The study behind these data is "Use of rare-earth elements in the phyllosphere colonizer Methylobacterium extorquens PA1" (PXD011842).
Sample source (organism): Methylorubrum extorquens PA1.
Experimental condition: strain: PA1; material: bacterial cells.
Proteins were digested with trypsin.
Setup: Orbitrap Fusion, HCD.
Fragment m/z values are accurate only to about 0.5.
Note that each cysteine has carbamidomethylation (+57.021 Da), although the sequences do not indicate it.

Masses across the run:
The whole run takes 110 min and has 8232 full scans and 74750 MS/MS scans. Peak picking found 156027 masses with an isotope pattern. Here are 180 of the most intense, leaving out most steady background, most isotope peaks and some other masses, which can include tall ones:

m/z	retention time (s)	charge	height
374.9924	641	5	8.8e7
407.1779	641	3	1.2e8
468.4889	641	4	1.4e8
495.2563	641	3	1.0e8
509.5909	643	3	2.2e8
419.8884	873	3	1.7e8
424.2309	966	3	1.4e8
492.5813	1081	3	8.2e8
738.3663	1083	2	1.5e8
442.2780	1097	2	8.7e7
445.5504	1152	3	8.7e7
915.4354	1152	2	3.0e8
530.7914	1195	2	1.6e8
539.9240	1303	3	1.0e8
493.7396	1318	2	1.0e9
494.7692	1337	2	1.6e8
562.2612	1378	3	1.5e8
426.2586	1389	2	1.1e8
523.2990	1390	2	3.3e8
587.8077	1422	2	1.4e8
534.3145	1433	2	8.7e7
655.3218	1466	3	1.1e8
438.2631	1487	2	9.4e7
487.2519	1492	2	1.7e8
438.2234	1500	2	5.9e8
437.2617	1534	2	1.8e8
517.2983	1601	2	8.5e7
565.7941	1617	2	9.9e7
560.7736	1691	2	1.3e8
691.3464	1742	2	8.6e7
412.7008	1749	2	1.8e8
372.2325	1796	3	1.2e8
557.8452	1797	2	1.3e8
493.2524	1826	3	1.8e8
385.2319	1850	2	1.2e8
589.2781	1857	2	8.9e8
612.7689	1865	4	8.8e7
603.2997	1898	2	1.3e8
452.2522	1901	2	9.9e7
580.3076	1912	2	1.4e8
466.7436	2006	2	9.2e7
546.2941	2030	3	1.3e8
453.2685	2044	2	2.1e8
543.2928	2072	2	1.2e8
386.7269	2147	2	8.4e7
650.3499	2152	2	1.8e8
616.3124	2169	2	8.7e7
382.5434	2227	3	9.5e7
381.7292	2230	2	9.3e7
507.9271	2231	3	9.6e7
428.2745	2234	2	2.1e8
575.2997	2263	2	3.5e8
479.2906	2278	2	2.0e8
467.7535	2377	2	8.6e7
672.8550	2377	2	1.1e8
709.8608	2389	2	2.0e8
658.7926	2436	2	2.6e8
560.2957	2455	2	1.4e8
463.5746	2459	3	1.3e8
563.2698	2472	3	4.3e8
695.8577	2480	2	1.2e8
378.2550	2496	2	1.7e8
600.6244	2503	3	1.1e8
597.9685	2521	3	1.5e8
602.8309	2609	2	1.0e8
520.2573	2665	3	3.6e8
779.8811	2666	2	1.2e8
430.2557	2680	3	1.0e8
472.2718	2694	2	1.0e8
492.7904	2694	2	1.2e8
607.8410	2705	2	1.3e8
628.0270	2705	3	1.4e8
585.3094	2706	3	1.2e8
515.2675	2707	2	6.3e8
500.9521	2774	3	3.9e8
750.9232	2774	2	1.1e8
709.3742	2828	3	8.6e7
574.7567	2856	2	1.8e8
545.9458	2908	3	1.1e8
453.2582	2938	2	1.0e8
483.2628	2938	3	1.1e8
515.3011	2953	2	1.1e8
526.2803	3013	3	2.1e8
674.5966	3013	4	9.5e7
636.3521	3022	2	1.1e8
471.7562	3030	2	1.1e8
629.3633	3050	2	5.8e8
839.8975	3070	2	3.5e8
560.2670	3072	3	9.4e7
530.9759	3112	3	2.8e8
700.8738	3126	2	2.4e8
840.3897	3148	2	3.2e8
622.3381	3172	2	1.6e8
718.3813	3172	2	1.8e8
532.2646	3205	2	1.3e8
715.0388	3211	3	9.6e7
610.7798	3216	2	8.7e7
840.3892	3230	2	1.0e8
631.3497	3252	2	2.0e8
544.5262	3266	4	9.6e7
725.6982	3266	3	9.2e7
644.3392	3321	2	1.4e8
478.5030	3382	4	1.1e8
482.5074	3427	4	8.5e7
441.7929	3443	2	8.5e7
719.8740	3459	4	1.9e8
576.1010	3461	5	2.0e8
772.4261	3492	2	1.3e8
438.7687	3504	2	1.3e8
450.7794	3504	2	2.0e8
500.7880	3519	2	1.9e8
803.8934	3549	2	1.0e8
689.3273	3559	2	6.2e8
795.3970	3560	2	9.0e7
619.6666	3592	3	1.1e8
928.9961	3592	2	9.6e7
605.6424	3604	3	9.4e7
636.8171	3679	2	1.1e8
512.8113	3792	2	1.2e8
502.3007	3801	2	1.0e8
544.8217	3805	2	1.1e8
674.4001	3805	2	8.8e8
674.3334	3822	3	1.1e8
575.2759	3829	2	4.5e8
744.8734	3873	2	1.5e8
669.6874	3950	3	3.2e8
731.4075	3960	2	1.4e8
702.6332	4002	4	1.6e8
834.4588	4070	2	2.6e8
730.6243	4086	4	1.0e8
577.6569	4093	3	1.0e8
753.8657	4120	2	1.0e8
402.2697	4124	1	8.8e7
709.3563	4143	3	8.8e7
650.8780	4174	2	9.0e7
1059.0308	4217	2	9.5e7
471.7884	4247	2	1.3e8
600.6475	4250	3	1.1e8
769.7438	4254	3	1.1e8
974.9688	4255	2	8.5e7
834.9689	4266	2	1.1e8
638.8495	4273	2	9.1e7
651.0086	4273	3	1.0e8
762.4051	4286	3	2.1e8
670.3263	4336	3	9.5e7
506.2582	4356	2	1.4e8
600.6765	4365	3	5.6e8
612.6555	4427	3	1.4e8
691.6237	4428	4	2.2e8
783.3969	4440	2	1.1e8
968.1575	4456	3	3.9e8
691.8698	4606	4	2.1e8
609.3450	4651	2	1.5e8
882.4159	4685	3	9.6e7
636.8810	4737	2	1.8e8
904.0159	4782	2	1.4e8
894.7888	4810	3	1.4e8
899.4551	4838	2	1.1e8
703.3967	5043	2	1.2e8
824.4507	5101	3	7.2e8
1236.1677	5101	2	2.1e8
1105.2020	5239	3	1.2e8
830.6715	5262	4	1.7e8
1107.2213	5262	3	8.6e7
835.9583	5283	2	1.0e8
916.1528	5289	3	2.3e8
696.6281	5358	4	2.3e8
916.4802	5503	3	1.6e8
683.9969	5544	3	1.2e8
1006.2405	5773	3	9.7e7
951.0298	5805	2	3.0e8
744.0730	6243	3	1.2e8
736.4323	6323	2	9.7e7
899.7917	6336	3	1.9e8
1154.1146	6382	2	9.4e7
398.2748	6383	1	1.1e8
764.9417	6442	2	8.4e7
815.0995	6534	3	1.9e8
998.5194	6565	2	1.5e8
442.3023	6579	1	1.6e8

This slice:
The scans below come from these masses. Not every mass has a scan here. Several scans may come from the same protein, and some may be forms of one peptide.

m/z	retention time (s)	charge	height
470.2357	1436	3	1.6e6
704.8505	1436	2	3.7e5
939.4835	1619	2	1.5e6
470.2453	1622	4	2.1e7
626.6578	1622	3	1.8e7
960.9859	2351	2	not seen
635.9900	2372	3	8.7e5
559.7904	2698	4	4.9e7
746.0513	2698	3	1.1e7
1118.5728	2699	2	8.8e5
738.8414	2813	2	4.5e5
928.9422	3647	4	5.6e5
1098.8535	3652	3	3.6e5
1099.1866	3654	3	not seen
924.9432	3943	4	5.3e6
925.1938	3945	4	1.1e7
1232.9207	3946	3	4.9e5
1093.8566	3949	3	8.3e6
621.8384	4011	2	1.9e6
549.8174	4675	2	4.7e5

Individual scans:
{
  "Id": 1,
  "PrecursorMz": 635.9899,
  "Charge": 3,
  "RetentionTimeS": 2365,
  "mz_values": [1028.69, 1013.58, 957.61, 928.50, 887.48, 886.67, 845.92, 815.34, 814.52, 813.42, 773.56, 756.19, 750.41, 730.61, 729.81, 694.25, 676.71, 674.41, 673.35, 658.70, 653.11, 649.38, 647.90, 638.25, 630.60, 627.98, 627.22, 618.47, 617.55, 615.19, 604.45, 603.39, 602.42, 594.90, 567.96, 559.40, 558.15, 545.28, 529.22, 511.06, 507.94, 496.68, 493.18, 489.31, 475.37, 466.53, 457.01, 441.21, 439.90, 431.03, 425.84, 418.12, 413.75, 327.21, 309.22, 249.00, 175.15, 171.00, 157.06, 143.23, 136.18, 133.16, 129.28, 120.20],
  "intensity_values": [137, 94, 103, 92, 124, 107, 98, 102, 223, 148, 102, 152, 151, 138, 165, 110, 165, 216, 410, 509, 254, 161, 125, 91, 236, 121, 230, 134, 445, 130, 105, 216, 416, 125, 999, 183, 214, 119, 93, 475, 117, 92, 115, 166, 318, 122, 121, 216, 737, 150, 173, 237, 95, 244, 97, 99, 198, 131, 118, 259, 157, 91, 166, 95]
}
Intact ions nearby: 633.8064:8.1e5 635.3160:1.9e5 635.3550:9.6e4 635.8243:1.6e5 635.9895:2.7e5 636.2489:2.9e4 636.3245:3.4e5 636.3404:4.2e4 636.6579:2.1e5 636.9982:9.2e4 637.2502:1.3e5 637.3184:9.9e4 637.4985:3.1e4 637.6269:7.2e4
First choice: (+27.99)-EALRDHQAANVALAGGER (confidence 35%)
Marked peaks: 567.96 -> b10(2+), 439.90 -> b7(2+), 511.06 -> b9(2+), 617.55 -> b11(2+), 602.42 -> y6, 673.35 -> y7, 475.37 -> b8(2+), 653.11 -> b12(2+), 418.12 -> y4, 603.39 -> y6 iso1, 674.41 -> y7 iso1, 175.15 -> y1, 489.31 -> y5, 750.41 -> b6, 1028.69 -> y11, 957.61 -> y10, 773.56 -> b15(2+)

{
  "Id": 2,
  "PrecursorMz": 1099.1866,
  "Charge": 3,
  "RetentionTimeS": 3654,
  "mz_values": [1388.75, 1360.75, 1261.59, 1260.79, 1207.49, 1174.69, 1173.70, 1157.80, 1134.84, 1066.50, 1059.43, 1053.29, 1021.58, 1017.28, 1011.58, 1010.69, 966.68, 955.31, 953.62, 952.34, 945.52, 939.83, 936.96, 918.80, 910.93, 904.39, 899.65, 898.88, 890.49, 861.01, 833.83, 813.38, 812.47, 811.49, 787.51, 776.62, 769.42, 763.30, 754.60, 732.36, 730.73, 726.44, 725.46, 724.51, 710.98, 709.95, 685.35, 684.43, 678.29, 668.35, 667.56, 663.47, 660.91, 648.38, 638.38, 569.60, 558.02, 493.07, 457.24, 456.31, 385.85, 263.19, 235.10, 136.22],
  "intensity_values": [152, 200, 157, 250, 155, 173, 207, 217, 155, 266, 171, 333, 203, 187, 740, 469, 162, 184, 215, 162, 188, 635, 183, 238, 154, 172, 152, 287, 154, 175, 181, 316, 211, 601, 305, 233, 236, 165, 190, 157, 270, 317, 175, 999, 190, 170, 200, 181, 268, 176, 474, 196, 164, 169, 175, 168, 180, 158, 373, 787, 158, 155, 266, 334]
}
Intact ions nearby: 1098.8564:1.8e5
First choice: VYGQQQVM(+15.99)AHQMSISMAQSYAQSGPNPALR isolated at M+1 (confidence 75%)
Marked peaks: 724.51 -> y7, 456.31 -> y4, 1011.58 -> y28(3+), 939.83 -> y18(2+), 811.49 -> y8, 667.56 -> y6, 1010.69 -> y10, 136.22 -> immonium Y, 730.73 -> y14(2+), 1260.79 -> y12, 918.80 -> b16(2+), 812.47 -> y8 iso1, 1173.70 -> y11, 1021.58 -> b9, 725.46 -> y7 iso1, 1174.69 -> y11 iso1, 263.19 -> b2, 1388.75 -> y13

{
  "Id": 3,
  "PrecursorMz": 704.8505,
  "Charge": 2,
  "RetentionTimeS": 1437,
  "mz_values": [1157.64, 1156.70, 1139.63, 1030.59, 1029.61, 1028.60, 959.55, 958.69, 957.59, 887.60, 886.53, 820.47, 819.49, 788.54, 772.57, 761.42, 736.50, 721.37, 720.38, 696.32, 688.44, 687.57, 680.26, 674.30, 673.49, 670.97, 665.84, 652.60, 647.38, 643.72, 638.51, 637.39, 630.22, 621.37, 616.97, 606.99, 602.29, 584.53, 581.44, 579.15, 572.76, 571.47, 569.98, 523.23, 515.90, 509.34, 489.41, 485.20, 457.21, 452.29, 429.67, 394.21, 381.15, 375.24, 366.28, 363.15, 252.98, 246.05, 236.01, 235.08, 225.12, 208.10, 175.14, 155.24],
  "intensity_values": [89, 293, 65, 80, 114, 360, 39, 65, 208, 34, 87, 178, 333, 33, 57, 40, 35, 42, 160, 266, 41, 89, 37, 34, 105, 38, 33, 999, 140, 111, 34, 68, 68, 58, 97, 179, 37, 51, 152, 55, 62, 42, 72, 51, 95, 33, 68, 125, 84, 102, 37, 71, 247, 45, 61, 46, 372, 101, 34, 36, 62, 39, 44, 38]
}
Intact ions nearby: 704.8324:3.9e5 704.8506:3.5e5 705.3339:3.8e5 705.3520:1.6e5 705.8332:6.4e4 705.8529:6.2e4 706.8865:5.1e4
First choice: DHQAANVALAGGER (confidence 99%)
Marked peaks: 252.98 -> b2, 1028.60 -> y11, 1156.70 -> y12, 381.15 -> b3, 957.59 -> y10, 647.38 -> y13(2+), 1029.61 -> y11 iso1, 673.49 -> y7, 452.29 -> b4, 1157.64 -> y12 iso1, 886.53 -> y9, 637.39 -> b6, 489.41 -> y5, 1139.63 -> y12-NH3, 958.69 -> y10 iso1, 225.12 -> a2, 772.57 -> y8, 523.23 -> b5, 363.15 -> b3-H2O, 175.14 -> y1, 602.29 -> y6, 235.08 -> b2-H2O, 736.50 -> b7, 638.51 -> b6 iso1, 887.60 -> y9 iso1, 674.30 -> y7 iso1

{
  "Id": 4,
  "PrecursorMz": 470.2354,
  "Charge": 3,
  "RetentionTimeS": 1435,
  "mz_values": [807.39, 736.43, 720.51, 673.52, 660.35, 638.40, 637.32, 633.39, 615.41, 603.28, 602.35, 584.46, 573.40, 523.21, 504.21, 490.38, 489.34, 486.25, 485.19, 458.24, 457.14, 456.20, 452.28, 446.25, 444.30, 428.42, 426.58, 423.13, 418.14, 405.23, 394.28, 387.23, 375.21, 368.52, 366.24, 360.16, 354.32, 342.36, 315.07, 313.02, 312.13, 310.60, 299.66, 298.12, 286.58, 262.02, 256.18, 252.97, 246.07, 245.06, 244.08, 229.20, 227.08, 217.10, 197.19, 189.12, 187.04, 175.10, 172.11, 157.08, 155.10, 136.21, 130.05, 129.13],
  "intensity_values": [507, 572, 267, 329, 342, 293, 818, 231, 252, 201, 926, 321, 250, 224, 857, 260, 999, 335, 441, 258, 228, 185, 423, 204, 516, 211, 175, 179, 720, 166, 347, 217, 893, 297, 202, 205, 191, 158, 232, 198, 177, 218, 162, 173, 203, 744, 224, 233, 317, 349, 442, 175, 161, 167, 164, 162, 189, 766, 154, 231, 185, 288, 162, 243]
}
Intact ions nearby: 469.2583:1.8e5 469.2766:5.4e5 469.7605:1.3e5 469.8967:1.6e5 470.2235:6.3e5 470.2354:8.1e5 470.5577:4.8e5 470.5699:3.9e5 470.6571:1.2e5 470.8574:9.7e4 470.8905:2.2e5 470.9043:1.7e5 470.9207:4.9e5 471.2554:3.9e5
The same neutral mass as scan 3, at another charge and at about the same time. Shared peaks include scan 3's b4, b5, b6, b7, y1, y5, y6 and y7.
First choice: DHQAANVALAGGER (confidence 99%)
Marked peaks: 489.34 -> y5, 602.35 -> y6, 637.32 -> b6, 175.10 -> y1, 418.14 -> y4, 736.43 -> b7, 807.39 -> b8, 452.28 -> b4, 673.52 -> y7, 638.40 -> b6 iso1, 490.38 -> y5 iso1, 523.21 -> b5, 603.28 -> y6 iso1

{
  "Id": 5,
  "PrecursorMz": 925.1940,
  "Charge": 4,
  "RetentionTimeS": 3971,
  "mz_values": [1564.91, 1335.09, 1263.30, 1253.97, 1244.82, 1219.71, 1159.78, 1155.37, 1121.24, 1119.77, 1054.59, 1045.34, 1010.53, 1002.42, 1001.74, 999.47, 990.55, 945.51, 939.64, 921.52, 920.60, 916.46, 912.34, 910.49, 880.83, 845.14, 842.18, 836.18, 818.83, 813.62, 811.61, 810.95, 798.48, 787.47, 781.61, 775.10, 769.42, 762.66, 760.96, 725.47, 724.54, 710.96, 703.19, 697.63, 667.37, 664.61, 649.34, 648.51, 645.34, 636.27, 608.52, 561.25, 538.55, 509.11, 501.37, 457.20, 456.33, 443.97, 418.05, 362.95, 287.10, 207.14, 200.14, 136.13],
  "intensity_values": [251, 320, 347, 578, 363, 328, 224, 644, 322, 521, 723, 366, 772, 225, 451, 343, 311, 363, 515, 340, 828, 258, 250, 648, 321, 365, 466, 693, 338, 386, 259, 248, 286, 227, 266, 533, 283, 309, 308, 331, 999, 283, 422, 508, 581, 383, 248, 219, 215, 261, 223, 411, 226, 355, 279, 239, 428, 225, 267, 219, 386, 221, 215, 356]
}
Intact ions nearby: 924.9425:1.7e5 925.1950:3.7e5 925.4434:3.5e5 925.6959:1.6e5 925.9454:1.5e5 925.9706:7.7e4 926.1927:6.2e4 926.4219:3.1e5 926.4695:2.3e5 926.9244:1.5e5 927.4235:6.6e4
First choice: FDRVYGQQQVMAHQMSISMAQSYAQSGPNPALR isolated at M+1 (confidence 75%)
Marked peaks: 724.54 -> y7, 920.60 -> prec-H2O(4+), 1010.53 -> y10, 910.49 -> b15(2+), 1155.37 -> b20(2+), 667.37 -> y6, 1119.77 -> b19(2+), 939.64 -> y9 or y18(2+), 842.18 -> b22(3+), 456.33 -> y4, 703.19 -> b18(3+), 845.14 -> b14(2+), 136.13 -> immonium Y, 725.47 -> y7 iso1, 501.37 -> b4-NH3, 811.61 -> y8, 649.34 -> y6-H2O, 362.95 -> y7(2+)

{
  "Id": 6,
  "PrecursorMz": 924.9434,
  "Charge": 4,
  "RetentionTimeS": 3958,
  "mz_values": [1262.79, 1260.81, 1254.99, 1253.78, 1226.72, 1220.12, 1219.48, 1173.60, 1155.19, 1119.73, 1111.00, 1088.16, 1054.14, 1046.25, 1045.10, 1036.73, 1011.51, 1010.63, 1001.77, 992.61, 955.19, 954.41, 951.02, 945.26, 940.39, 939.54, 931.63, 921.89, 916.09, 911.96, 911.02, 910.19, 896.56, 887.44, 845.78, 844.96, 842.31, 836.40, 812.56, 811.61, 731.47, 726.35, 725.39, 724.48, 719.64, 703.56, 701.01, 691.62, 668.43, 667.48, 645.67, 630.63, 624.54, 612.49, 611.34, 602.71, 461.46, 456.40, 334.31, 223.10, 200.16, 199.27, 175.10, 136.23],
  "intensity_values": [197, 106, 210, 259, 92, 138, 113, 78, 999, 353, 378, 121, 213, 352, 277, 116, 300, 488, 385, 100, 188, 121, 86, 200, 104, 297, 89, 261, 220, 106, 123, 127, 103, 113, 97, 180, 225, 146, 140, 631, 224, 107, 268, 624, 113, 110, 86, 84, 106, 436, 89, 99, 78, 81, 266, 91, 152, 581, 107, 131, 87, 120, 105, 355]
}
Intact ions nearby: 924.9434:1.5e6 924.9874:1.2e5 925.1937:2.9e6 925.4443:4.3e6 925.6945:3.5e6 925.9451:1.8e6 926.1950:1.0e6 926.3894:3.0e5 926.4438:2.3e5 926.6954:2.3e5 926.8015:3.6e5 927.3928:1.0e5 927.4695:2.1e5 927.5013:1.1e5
First choice: FDRVYGQQQVMAHQMSISMAQSYAQSGPNPALR (confidence 99%)
Marked peaks: 1155.19 -> b20(2+), 811.61 -> y8, 724.48 -> y7, 456.40 -> y4, 1010.63 -> y10, 667.48 -> y6, 1001.77 -> b17-H2O(2+), 136.23 -> immonium Y, 1119.73 -> b19(2+), 1011.51 -> y10 iso1, 939.54 -> y9, 1045.10 -> b18-H2O(2+), 725.39 -> y7 iso1, 611.34 -> b10(2+), 1253.78 -> b22-H2O(2+), 1054.14 -> b18(2+), 1262.79 -> b22(2+), 844.96 -> b14(2+), 812.56 -> y8 iso1, 1219.48 -> b21(2+), 334.31 -> y6(2+), 668.43 -> y6 iso1, 1260.81 -> y12, 175.10 -> y1, 940.39 -> y9 iso1, 992.61 -> y10-H2O

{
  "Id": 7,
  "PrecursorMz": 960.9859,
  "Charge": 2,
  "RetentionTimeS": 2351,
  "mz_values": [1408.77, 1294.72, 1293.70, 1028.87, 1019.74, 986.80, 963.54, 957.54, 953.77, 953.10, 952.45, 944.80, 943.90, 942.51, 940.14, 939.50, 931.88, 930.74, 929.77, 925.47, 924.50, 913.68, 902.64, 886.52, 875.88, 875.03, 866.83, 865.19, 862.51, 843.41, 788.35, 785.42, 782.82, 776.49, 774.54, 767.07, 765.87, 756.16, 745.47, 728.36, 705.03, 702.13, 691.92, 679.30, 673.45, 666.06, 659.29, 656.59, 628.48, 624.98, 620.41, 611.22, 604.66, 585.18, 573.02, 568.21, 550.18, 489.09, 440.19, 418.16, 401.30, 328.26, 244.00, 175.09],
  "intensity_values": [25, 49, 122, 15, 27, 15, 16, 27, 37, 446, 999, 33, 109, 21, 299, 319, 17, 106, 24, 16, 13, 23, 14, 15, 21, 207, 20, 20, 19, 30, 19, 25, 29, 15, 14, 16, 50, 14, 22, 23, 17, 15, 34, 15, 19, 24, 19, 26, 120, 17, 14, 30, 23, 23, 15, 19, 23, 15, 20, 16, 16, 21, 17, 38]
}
First choice: (+43.01)-EALRDHQAANVALAGGER (confidence 85%)
Marked peaks: 952.45 -> prec-H2O(2+), 939.50 -> y10-H2O, 875.03 -> y17(2+), 1293.70 -> y13, 628.48 -> b5, 1294.72 -> y13 iso1, 175.09 -> y1, 611.22 -> b5-NH3, 957.54 -> y10, 1408.77 -> y14

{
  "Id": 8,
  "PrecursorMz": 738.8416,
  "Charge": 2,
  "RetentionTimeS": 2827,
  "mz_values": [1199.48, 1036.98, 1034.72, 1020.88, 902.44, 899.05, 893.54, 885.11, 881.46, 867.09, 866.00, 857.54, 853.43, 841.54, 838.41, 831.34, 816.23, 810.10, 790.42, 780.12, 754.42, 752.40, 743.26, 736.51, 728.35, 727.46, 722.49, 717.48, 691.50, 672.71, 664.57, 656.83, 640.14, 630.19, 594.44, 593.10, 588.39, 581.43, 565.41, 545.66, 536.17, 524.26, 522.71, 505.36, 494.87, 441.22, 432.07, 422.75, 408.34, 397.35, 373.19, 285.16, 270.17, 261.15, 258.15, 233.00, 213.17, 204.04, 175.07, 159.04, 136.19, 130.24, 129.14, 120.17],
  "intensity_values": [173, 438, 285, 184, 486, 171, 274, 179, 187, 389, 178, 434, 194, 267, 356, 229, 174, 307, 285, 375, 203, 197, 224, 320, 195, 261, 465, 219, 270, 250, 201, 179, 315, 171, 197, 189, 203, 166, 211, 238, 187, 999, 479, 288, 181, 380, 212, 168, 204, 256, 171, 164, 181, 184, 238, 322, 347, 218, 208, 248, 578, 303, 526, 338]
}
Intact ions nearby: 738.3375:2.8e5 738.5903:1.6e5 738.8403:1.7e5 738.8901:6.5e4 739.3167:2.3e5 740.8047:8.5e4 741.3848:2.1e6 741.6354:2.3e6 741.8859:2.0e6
First choice: no confident match

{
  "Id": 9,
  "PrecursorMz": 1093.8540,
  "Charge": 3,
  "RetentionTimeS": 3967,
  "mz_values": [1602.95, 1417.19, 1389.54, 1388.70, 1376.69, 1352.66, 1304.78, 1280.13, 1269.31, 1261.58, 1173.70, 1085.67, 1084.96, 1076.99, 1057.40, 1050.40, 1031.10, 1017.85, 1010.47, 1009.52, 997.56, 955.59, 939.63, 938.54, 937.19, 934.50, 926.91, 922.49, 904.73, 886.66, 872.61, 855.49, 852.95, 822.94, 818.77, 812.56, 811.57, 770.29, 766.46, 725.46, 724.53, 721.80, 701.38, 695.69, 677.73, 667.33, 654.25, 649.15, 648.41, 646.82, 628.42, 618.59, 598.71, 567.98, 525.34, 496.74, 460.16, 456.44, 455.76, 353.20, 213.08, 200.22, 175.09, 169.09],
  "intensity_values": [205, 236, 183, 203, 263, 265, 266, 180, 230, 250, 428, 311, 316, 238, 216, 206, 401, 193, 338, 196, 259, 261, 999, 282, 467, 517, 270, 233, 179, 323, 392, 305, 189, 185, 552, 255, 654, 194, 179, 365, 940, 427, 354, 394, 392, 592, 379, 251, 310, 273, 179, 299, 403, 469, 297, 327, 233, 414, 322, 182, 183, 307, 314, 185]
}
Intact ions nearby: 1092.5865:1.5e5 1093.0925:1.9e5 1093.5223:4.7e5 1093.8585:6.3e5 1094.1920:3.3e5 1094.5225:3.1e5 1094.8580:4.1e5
First choice: VYGQQQVMAHQMSISMAQSYAQSGPNPALR isolated at M+1 (confidence 50%); alternatively VYGQQQ(+0.98)VMAHQMSISMAQSYAQSGPNPALR (confidence 15%); alternatively VYGQQQVMAHQMSISMAQ(+0.98)SYAQSGPNPALR (confidence 5%)
Marked peaks under the best match: 939.63 -> y9, 724.53 -> y7, 811.57 -> y8, 667.33 -> y6, 934.50 -> b8, 937.19 -> b17-H2O(2+), 1173.70 -> y11, 456.44 -> y4, 725.46 -> y7 iso1, 701.38 -> b12(2+), 175.09 -> y1, 812.56 -> y8 iso1, 922.49 -> y9-NH3, 1269.31 -> b23-H2O(2+), 1388.70 -> y13, 1389.54 -> y13 iso1

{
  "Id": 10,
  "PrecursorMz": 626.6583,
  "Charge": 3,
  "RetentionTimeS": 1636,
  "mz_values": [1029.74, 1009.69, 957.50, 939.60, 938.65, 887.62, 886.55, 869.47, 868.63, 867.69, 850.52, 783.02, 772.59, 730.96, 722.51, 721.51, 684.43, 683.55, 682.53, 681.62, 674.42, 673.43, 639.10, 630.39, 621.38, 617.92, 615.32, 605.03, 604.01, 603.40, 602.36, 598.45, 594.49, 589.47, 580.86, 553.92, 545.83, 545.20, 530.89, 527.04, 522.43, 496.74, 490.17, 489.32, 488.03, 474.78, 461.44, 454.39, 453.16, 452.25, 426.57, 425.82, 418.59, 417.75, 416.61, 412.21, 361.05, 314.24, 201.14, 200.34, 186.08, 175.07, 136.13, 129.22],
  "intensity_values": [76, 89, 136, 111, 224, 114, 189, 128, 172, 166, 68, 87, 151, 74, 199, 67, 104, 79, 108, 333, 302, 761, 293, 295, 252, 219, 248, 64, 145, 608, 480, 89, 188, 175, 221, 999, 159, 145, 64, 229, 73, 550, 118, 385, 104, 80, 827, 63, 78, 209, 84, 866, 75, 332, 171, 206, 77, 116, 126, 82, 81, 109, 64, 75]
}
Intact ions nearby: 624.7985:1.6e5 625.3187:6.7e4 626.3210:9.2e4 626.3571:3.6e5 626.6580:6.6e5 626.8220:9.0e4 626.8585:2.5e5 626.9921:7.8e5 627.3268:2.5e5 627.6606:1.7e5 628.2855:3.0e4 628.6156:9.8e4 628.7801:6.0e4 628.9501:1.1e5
Compared with scan 3, the neutral mass is about 469.27 Da heavier. Recurring here: that scan's y1, y5, y6, y7, y8, y9 and y10. Shifted by that mass: scan 3's b3 to 850.52 (b7 here).
First choice: EALRDHQAANVALAGGER (confidence 99%)
Marked peaks: 553.92 -> b10(2+), 425.82 -> b7(2+), 461.44 -> b8(2+), 673.43 -> y7, 603.40 -> b11(2+), 496.74 -> b9(2+), 602.36 -> y6, 489.32 -> y5, 674.42 -> y7 iso1, 639.10 -> b12(2+), 452.25 -> b4-H2O or b8-H2O(2+), 886.55 -> y9, 594.49 -> b11-H2O(2+), 772.59 -> y8, 957.50 -> y10, 201.14 -> b2, 490.17 -> y5 iso1, 314.24 -> b3, 887.62 -> y9 iso1, 175.07 -> y1, 488.03 -> b9-H2O(2+) or b14(3+), 783.02 -> y15(2+), 730.96 -> b14(2+), 522.43 -> y15(3+), 850.52 -> b7

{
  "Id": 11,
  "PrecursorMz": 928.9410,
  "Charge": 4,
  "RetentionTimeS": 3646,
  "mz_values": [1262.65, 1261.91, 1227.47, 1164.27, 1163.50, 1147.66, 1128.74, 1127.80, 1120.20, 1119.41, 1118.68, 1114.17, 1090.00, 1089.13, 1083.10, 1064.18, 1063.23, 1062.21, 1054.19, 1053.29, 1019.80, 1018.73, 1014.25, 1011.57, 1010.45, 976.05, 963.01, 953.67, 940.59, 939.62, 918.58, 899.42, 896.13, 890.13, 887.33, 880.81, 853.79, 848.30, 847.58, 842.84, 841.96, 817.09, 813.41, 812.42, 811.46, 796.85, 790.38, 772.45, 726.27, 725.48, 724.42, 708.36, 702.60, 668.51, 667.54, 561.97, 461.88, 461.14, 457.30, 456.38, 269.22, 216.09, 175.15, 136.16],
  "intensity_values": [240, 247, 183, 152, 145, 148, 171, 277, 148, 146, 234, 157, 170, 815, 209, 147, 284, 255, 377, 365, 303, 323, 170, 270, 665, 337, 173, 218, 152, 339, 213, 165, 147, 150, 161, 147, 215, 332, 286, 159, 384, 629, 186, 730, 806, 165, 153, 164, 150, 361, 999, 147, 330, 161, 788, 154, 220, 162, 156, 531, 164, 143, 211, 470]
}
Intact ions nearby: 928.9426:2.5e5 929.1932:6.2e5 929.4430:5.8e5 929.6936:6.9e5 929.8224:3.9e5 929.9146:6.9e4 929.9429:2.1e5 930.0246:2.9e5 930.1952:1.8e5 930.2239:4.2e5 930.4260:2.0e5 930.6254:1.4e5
First choice: FDRVYGQQQVM(+15.99)AHQMSISMAQSYAQSGPNPALR (confidence 45%); alternatively FDRVYGQQQVMAHQM(+15.99)SISMAQSYAQSGPNPALR (confidence 40%); alternatively FDRVYGQQQVMAHQMSISM(+15.99)AQSYAQSGPNPALR (confidence 15%)
Marked peaks under the best match: 724.42 -> y7, 811.46 -> y8, 667.54 -> y6, 1010.45 -> y10, 456.38 -> y4, 136.16 -> immonium Y, 1053.29 -> b18-H2O(2+), 725.48 -> y7 iso1, 939.62 -> y9 or y18(2+), 1018.73 -> b17(2+), 847.58 -> b22(3+), 1127.80 -> b19(2+), 1011.57 -> y10 iso1, 1062.21 -> b18(2+), 1118.68 -> b19-H2O(2+), 918.58 -> b15(2+), 175.15 -> y1, 1227.47 -> b21(2+), 668.51 -> y6 iso1, 457.30 -> y4 iso1, 561.97 -> b9(2+), 1164.27 -> y22-H2O(2+), 896.13 -> y17(2+), 1163.50 -> b20(2+)

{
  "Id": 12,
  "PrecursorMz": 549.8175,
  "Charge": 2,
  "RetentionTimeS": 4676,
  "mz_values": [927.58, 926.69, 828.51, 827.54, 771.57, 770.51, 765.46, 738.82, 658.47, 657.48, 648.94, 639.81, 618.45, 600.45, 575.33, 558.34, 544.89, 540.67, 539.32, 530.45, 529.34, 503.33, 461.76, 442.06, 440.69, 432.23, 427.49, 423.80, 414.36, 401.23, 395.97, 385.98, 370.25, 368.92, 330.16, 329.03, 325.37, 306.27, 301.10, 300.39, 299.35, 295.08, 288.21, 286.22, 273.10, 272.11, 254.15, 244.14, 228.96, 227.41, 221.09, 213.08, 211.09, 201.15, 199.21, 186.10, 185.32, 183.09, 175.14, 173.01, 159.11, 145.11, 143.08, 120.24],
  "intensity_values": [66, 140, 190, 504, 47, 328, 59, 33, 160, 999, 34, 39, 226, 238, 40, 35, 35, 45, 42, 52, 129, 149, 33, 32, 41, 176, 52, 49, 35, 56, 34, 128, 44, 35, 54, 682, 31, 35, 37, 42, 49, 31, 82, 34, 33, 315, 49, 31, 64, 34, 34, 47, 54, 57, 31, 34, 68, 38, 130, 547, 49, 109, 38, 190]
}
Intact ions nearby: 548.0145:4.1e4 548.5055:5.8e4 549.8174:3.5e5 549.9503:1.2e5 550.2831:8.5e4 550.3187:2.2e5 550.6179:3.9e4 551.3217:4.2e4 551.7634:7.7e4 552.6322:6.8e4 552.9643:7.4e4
First choice: no confident match

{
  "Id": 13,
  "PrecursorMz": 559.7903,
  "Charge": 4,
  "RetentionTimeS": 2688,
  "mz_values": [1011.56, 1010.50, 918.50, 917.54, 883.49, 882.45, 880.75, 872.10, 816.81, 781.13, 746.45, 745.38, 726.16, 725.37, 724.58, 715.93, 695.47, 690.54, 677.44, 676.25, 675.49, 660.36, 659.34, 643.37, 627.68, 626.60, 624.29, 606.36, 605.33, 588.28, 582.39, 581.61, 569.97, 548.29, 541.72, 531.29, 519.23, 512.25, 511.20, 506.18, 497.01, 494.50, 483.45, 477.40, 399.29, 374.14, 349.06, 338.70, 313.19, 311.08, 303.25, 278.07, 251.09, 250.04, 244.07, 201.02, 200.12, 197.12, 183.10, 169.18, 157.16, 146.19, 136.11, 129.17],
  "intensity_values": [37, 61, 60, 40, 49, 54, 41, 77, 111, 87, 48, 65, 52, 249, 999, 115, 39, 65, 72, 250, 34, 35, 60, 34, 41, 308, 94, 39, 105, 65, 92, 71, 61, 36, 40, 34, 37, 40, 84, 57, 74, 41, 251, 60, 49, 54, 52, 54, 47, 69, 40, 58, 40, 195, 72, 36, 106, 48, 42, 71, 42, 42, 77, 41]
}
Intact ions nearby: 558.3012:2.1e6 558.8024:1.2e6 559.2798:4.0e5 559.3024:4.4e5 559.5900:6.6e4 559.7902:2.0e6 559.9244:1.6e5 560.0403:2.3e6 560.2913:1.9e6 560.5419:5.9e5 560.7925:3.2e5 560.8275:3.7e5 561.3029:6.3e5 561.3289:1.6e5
First choice: NYAQQALPVLQQHYAHAQR (confidence 99%)
Marked peaks: 724.58 -> y12(2+), 626.60 -> y10(2+), 483.45 -> y12(3+), 676.25 -> b6, 250.04 -> a2, 816.81 -> y14(2+), 605.33 -> b5, 582.39 -> y5, 781.13 -> y13(2+), 511.20 -> y4, 136.11 -> immonium Y, 677.44 -> b6 iso1, 745.38 -> y6, 588.28 -> b5-NH3, 1010.50 -> y8, 569.97 -> y9(2+), 278.07 -> b2, 882.45 -> y7, 374.14 -> y3, 349.06 -> b3, 157.16 -> y1-H2O, 303.25 -> y2, 606.36 -> b5 iso1, 1011.56 -> y8 iso1

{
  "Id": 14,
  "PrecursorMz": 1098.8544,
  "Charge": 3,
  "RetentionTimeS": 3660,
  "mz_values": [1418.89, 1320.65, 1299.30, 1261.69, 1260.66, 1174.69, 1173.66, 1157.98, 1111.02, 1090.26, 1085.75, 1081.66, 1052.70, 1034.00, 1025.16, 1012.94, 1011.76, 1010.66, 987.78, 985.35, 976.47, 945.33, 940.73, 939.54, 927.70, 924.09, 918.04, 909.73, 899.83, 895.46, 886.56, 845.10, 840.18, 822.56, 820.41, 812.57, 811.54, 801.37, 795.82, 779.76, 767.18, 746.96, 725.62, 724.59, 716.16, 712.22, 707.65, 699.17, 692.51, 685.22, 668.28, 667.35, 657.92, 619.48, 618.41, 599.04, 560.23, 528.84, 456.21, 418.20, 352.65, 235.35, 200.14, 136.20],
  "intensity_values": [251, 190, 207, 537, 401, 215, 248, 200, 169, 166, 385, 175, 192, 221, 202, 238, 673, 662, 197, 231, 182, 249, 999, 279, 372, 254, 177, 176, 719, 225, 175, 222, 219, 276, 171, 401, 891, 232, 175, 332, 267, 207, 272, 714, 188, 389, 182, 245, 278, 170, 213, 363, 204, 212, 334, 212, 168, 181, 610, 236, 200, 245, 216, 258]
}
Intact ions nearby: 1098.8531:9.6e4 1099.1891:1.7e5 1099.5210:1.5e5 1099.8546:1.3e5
First choice: VYGQQQVMAHQMSISM(+15.99)AQSYAQSGPNPALR (confidence 45%); alternatively VYGQQQVMAHQM(+15.99)SISMAQSYAQSGPNPALR (confidence 30%); alternatively VYGQQQVM(+15.99)AHQMSISMAQSYAQSGPNPALR (confidence 15%)
Marked peaks under the best match: 811.54 -> y8, 724.59 -> y7, 1011.76 -> y28(3+), 1010.66 -> y10, 456.21 -> y4, 1260.66 -> y12, 812.57 -> y8 iso1, 667.35 -> y6, 939.54 -> y9, 725.62 -> y7 iso1, 136.20 -> immonium Y, 1173.66 -> y11, 801.37 -> b14(2+), 845.10 -> b15(2+), 1174.69 -> y11 iso1, 1052.70 -> b19-H2O(2+)

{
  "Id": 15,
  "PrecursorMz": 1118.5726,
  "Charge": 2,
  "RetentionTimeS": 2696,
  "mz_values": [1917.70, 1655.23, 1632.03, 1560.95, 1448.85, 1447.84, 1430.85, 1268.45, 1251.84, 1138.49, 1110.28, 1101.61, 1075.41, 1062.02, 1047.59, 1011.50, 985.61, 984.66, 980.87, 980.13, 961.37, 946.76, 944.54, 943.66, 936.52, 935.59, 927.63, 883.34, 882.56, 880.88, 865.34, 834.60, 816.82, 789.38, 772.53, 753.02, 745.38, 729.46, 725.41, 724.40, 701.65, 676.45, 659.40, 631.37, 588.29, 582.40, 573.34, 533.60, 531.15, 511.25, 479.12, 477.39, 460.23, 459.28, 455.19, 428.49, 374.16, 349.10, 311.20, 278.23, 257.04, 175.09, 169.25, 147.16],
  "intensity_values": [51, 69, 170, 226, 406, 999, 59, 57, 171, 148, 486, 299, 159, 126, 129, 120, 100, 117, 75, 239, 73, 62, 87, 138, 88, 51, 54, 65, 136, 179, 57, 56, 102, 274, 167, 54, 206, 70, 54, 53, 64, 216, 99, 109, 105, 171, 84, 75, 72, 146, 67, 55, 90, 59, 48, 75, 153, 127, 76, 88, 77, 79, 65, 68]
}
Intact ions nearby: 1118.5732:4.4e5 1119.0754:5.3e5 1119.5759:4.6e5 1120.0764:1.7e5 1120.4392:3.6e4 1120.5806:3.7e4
The same neutral mass as scan 13, at another charge and at about the same time. The peaks in common include scan 13's b6, y3, y4, y5, y6, y7, y12(2+) and y14(2+).
First choice: NYAQQALPVLQQHYAHAQR (confidence 99%)
Marked peaks: 1447.84 -> y12, 1448.85 -> y12 iso1, 789.38 -> b7, 980.13 -> y17(2+), 1560.95 -> y13, 676.45 -> b6, 745.38 -> y6, 880.88 -> y15(2+), 1251.84 -> y10, 582.40 -> y5, 1632.03 -> y14, 772.53 -> b7-NH3, 374.16 -> y3, 1138.49 -> y9, 511.25 -> y4, 882.56 -> y7, 349.10 -> b3, 1062.02 -> y18(2+), 588.29 -> b5-NH3, 816.82 -> y14(2+), 659.40 -> b6-NH3, 460.23 -> b4-NH3, 278.23 -> b2, 175.09 -> y1, 459.28 -> b4-H2O, 1430.85 -> y12-NH3, 865.34 -> y7-NH3, 477.39 -> b4, 724.40 -> y12(2+)

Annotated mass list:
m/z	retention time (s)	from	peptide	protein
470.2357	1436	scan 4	DHQAANVALAGGER	DUF305 domain-containing protein (A0A1S1P4X6)
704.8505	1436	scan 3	DHQAANVALAGGER	DUF305 domain-containing protein (A0A1S1P4X6)
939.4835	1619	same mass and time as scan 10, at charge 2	EALRDHQAANVALAGGER	DUF305 domain-containing protein (A0A1S1P4X6)
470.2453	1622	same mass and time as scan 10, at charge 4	EALRDHQAANVALAGGER	DUF305 domain-containing protein (A0A1S1P4X6)
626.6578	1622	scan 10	EALRDHQAANVALAGGER	DUF305 domain-containing protein (A0A1S1P4X6)
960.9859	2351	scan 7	(+43.01)-EALRDHQAANVALAGGER	DUF305 domain-containing protein (A0A1S1P4X6)
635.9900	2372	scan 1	(+27.99)-EALRDHQAANVALAGGER (only a guess)	DUF305 domain-containing protein (A0A1S1P4X6), if the peptide is right
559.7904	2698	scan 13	NYAQQALPVLQQHYAHAQR	DUF305 domain-containing protein (A0A1S1P4X6)
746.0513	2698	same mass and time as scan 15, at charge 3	NYAQQALPVLQQHYAHAQR	DUF305 domain-containing protein (A0A1S1P4X6)
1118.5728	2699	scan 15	NYAQQALPVLQQHYAHAQR	DUF305 domain-containing protein (A0A1S1P4X6)
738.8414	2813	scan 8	unassigned	-
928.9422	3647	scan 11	FDRVYGQQQVM(+15.99)AHQMSISMAQSYAQSGPNPALR (site uncertain)	DUF305 domain-containing protein (A0A1S1P4X6)
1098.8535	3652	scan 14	VYGQQQVMAHQMSISM(+15.99)AQSYAQSGPNPALR (site uncertain)	DUF305 domain-containing protein (A0A1S1P4X6)
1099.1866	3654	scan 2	VYGQQQVM(+15.99)AHQMSISMAQSYAQSGPNPALR isolated at M+1 (uncertain)	DUF305 domain-containing protein (A0A1S1P4X6), if the peptide is right
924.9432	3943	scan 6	FDRVYGQQQVMAHQMSISMAQSYAQSGPNPALR	DUF305 domain-containing protein (A0A1S1P4X6)
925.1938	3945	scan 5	FDRVYGQQQVMAHQMSISMAQSYAQSGPNPALR isolated at M+1 (uncertain)	DUF305 domain-containing protein (A0A1S1P4X6), if the peptide is right
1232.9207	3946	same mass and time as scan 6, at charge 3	FDRVYGQQQVMAHQMSISMAQSYAQSGPNPALR	DUF305 domain-containing protein (A0A1S1P4X6)
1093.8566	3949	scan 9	VYGQQQVMAHQMSISMAQSYAQSGPNPALR isolated at M+1 (uncertain)	DUF305 domain-containing protein (A0A1S1P4X6), if the peptide is right
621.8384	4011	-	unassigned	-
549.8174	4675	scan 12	unassigned	-

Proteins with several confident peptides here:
- Scans 3, 4, 6, 7, 10, 11, 13, 14 and 15: 5 peptides of DUF305 domain-containing protein (BK022_10350, A0A1S1P4X6, Methylorubrum extorquens). These scans cover residues 60-77 and 180-231 of its 236 residues. Scans 1, 2, 5 and 9 may belong here too.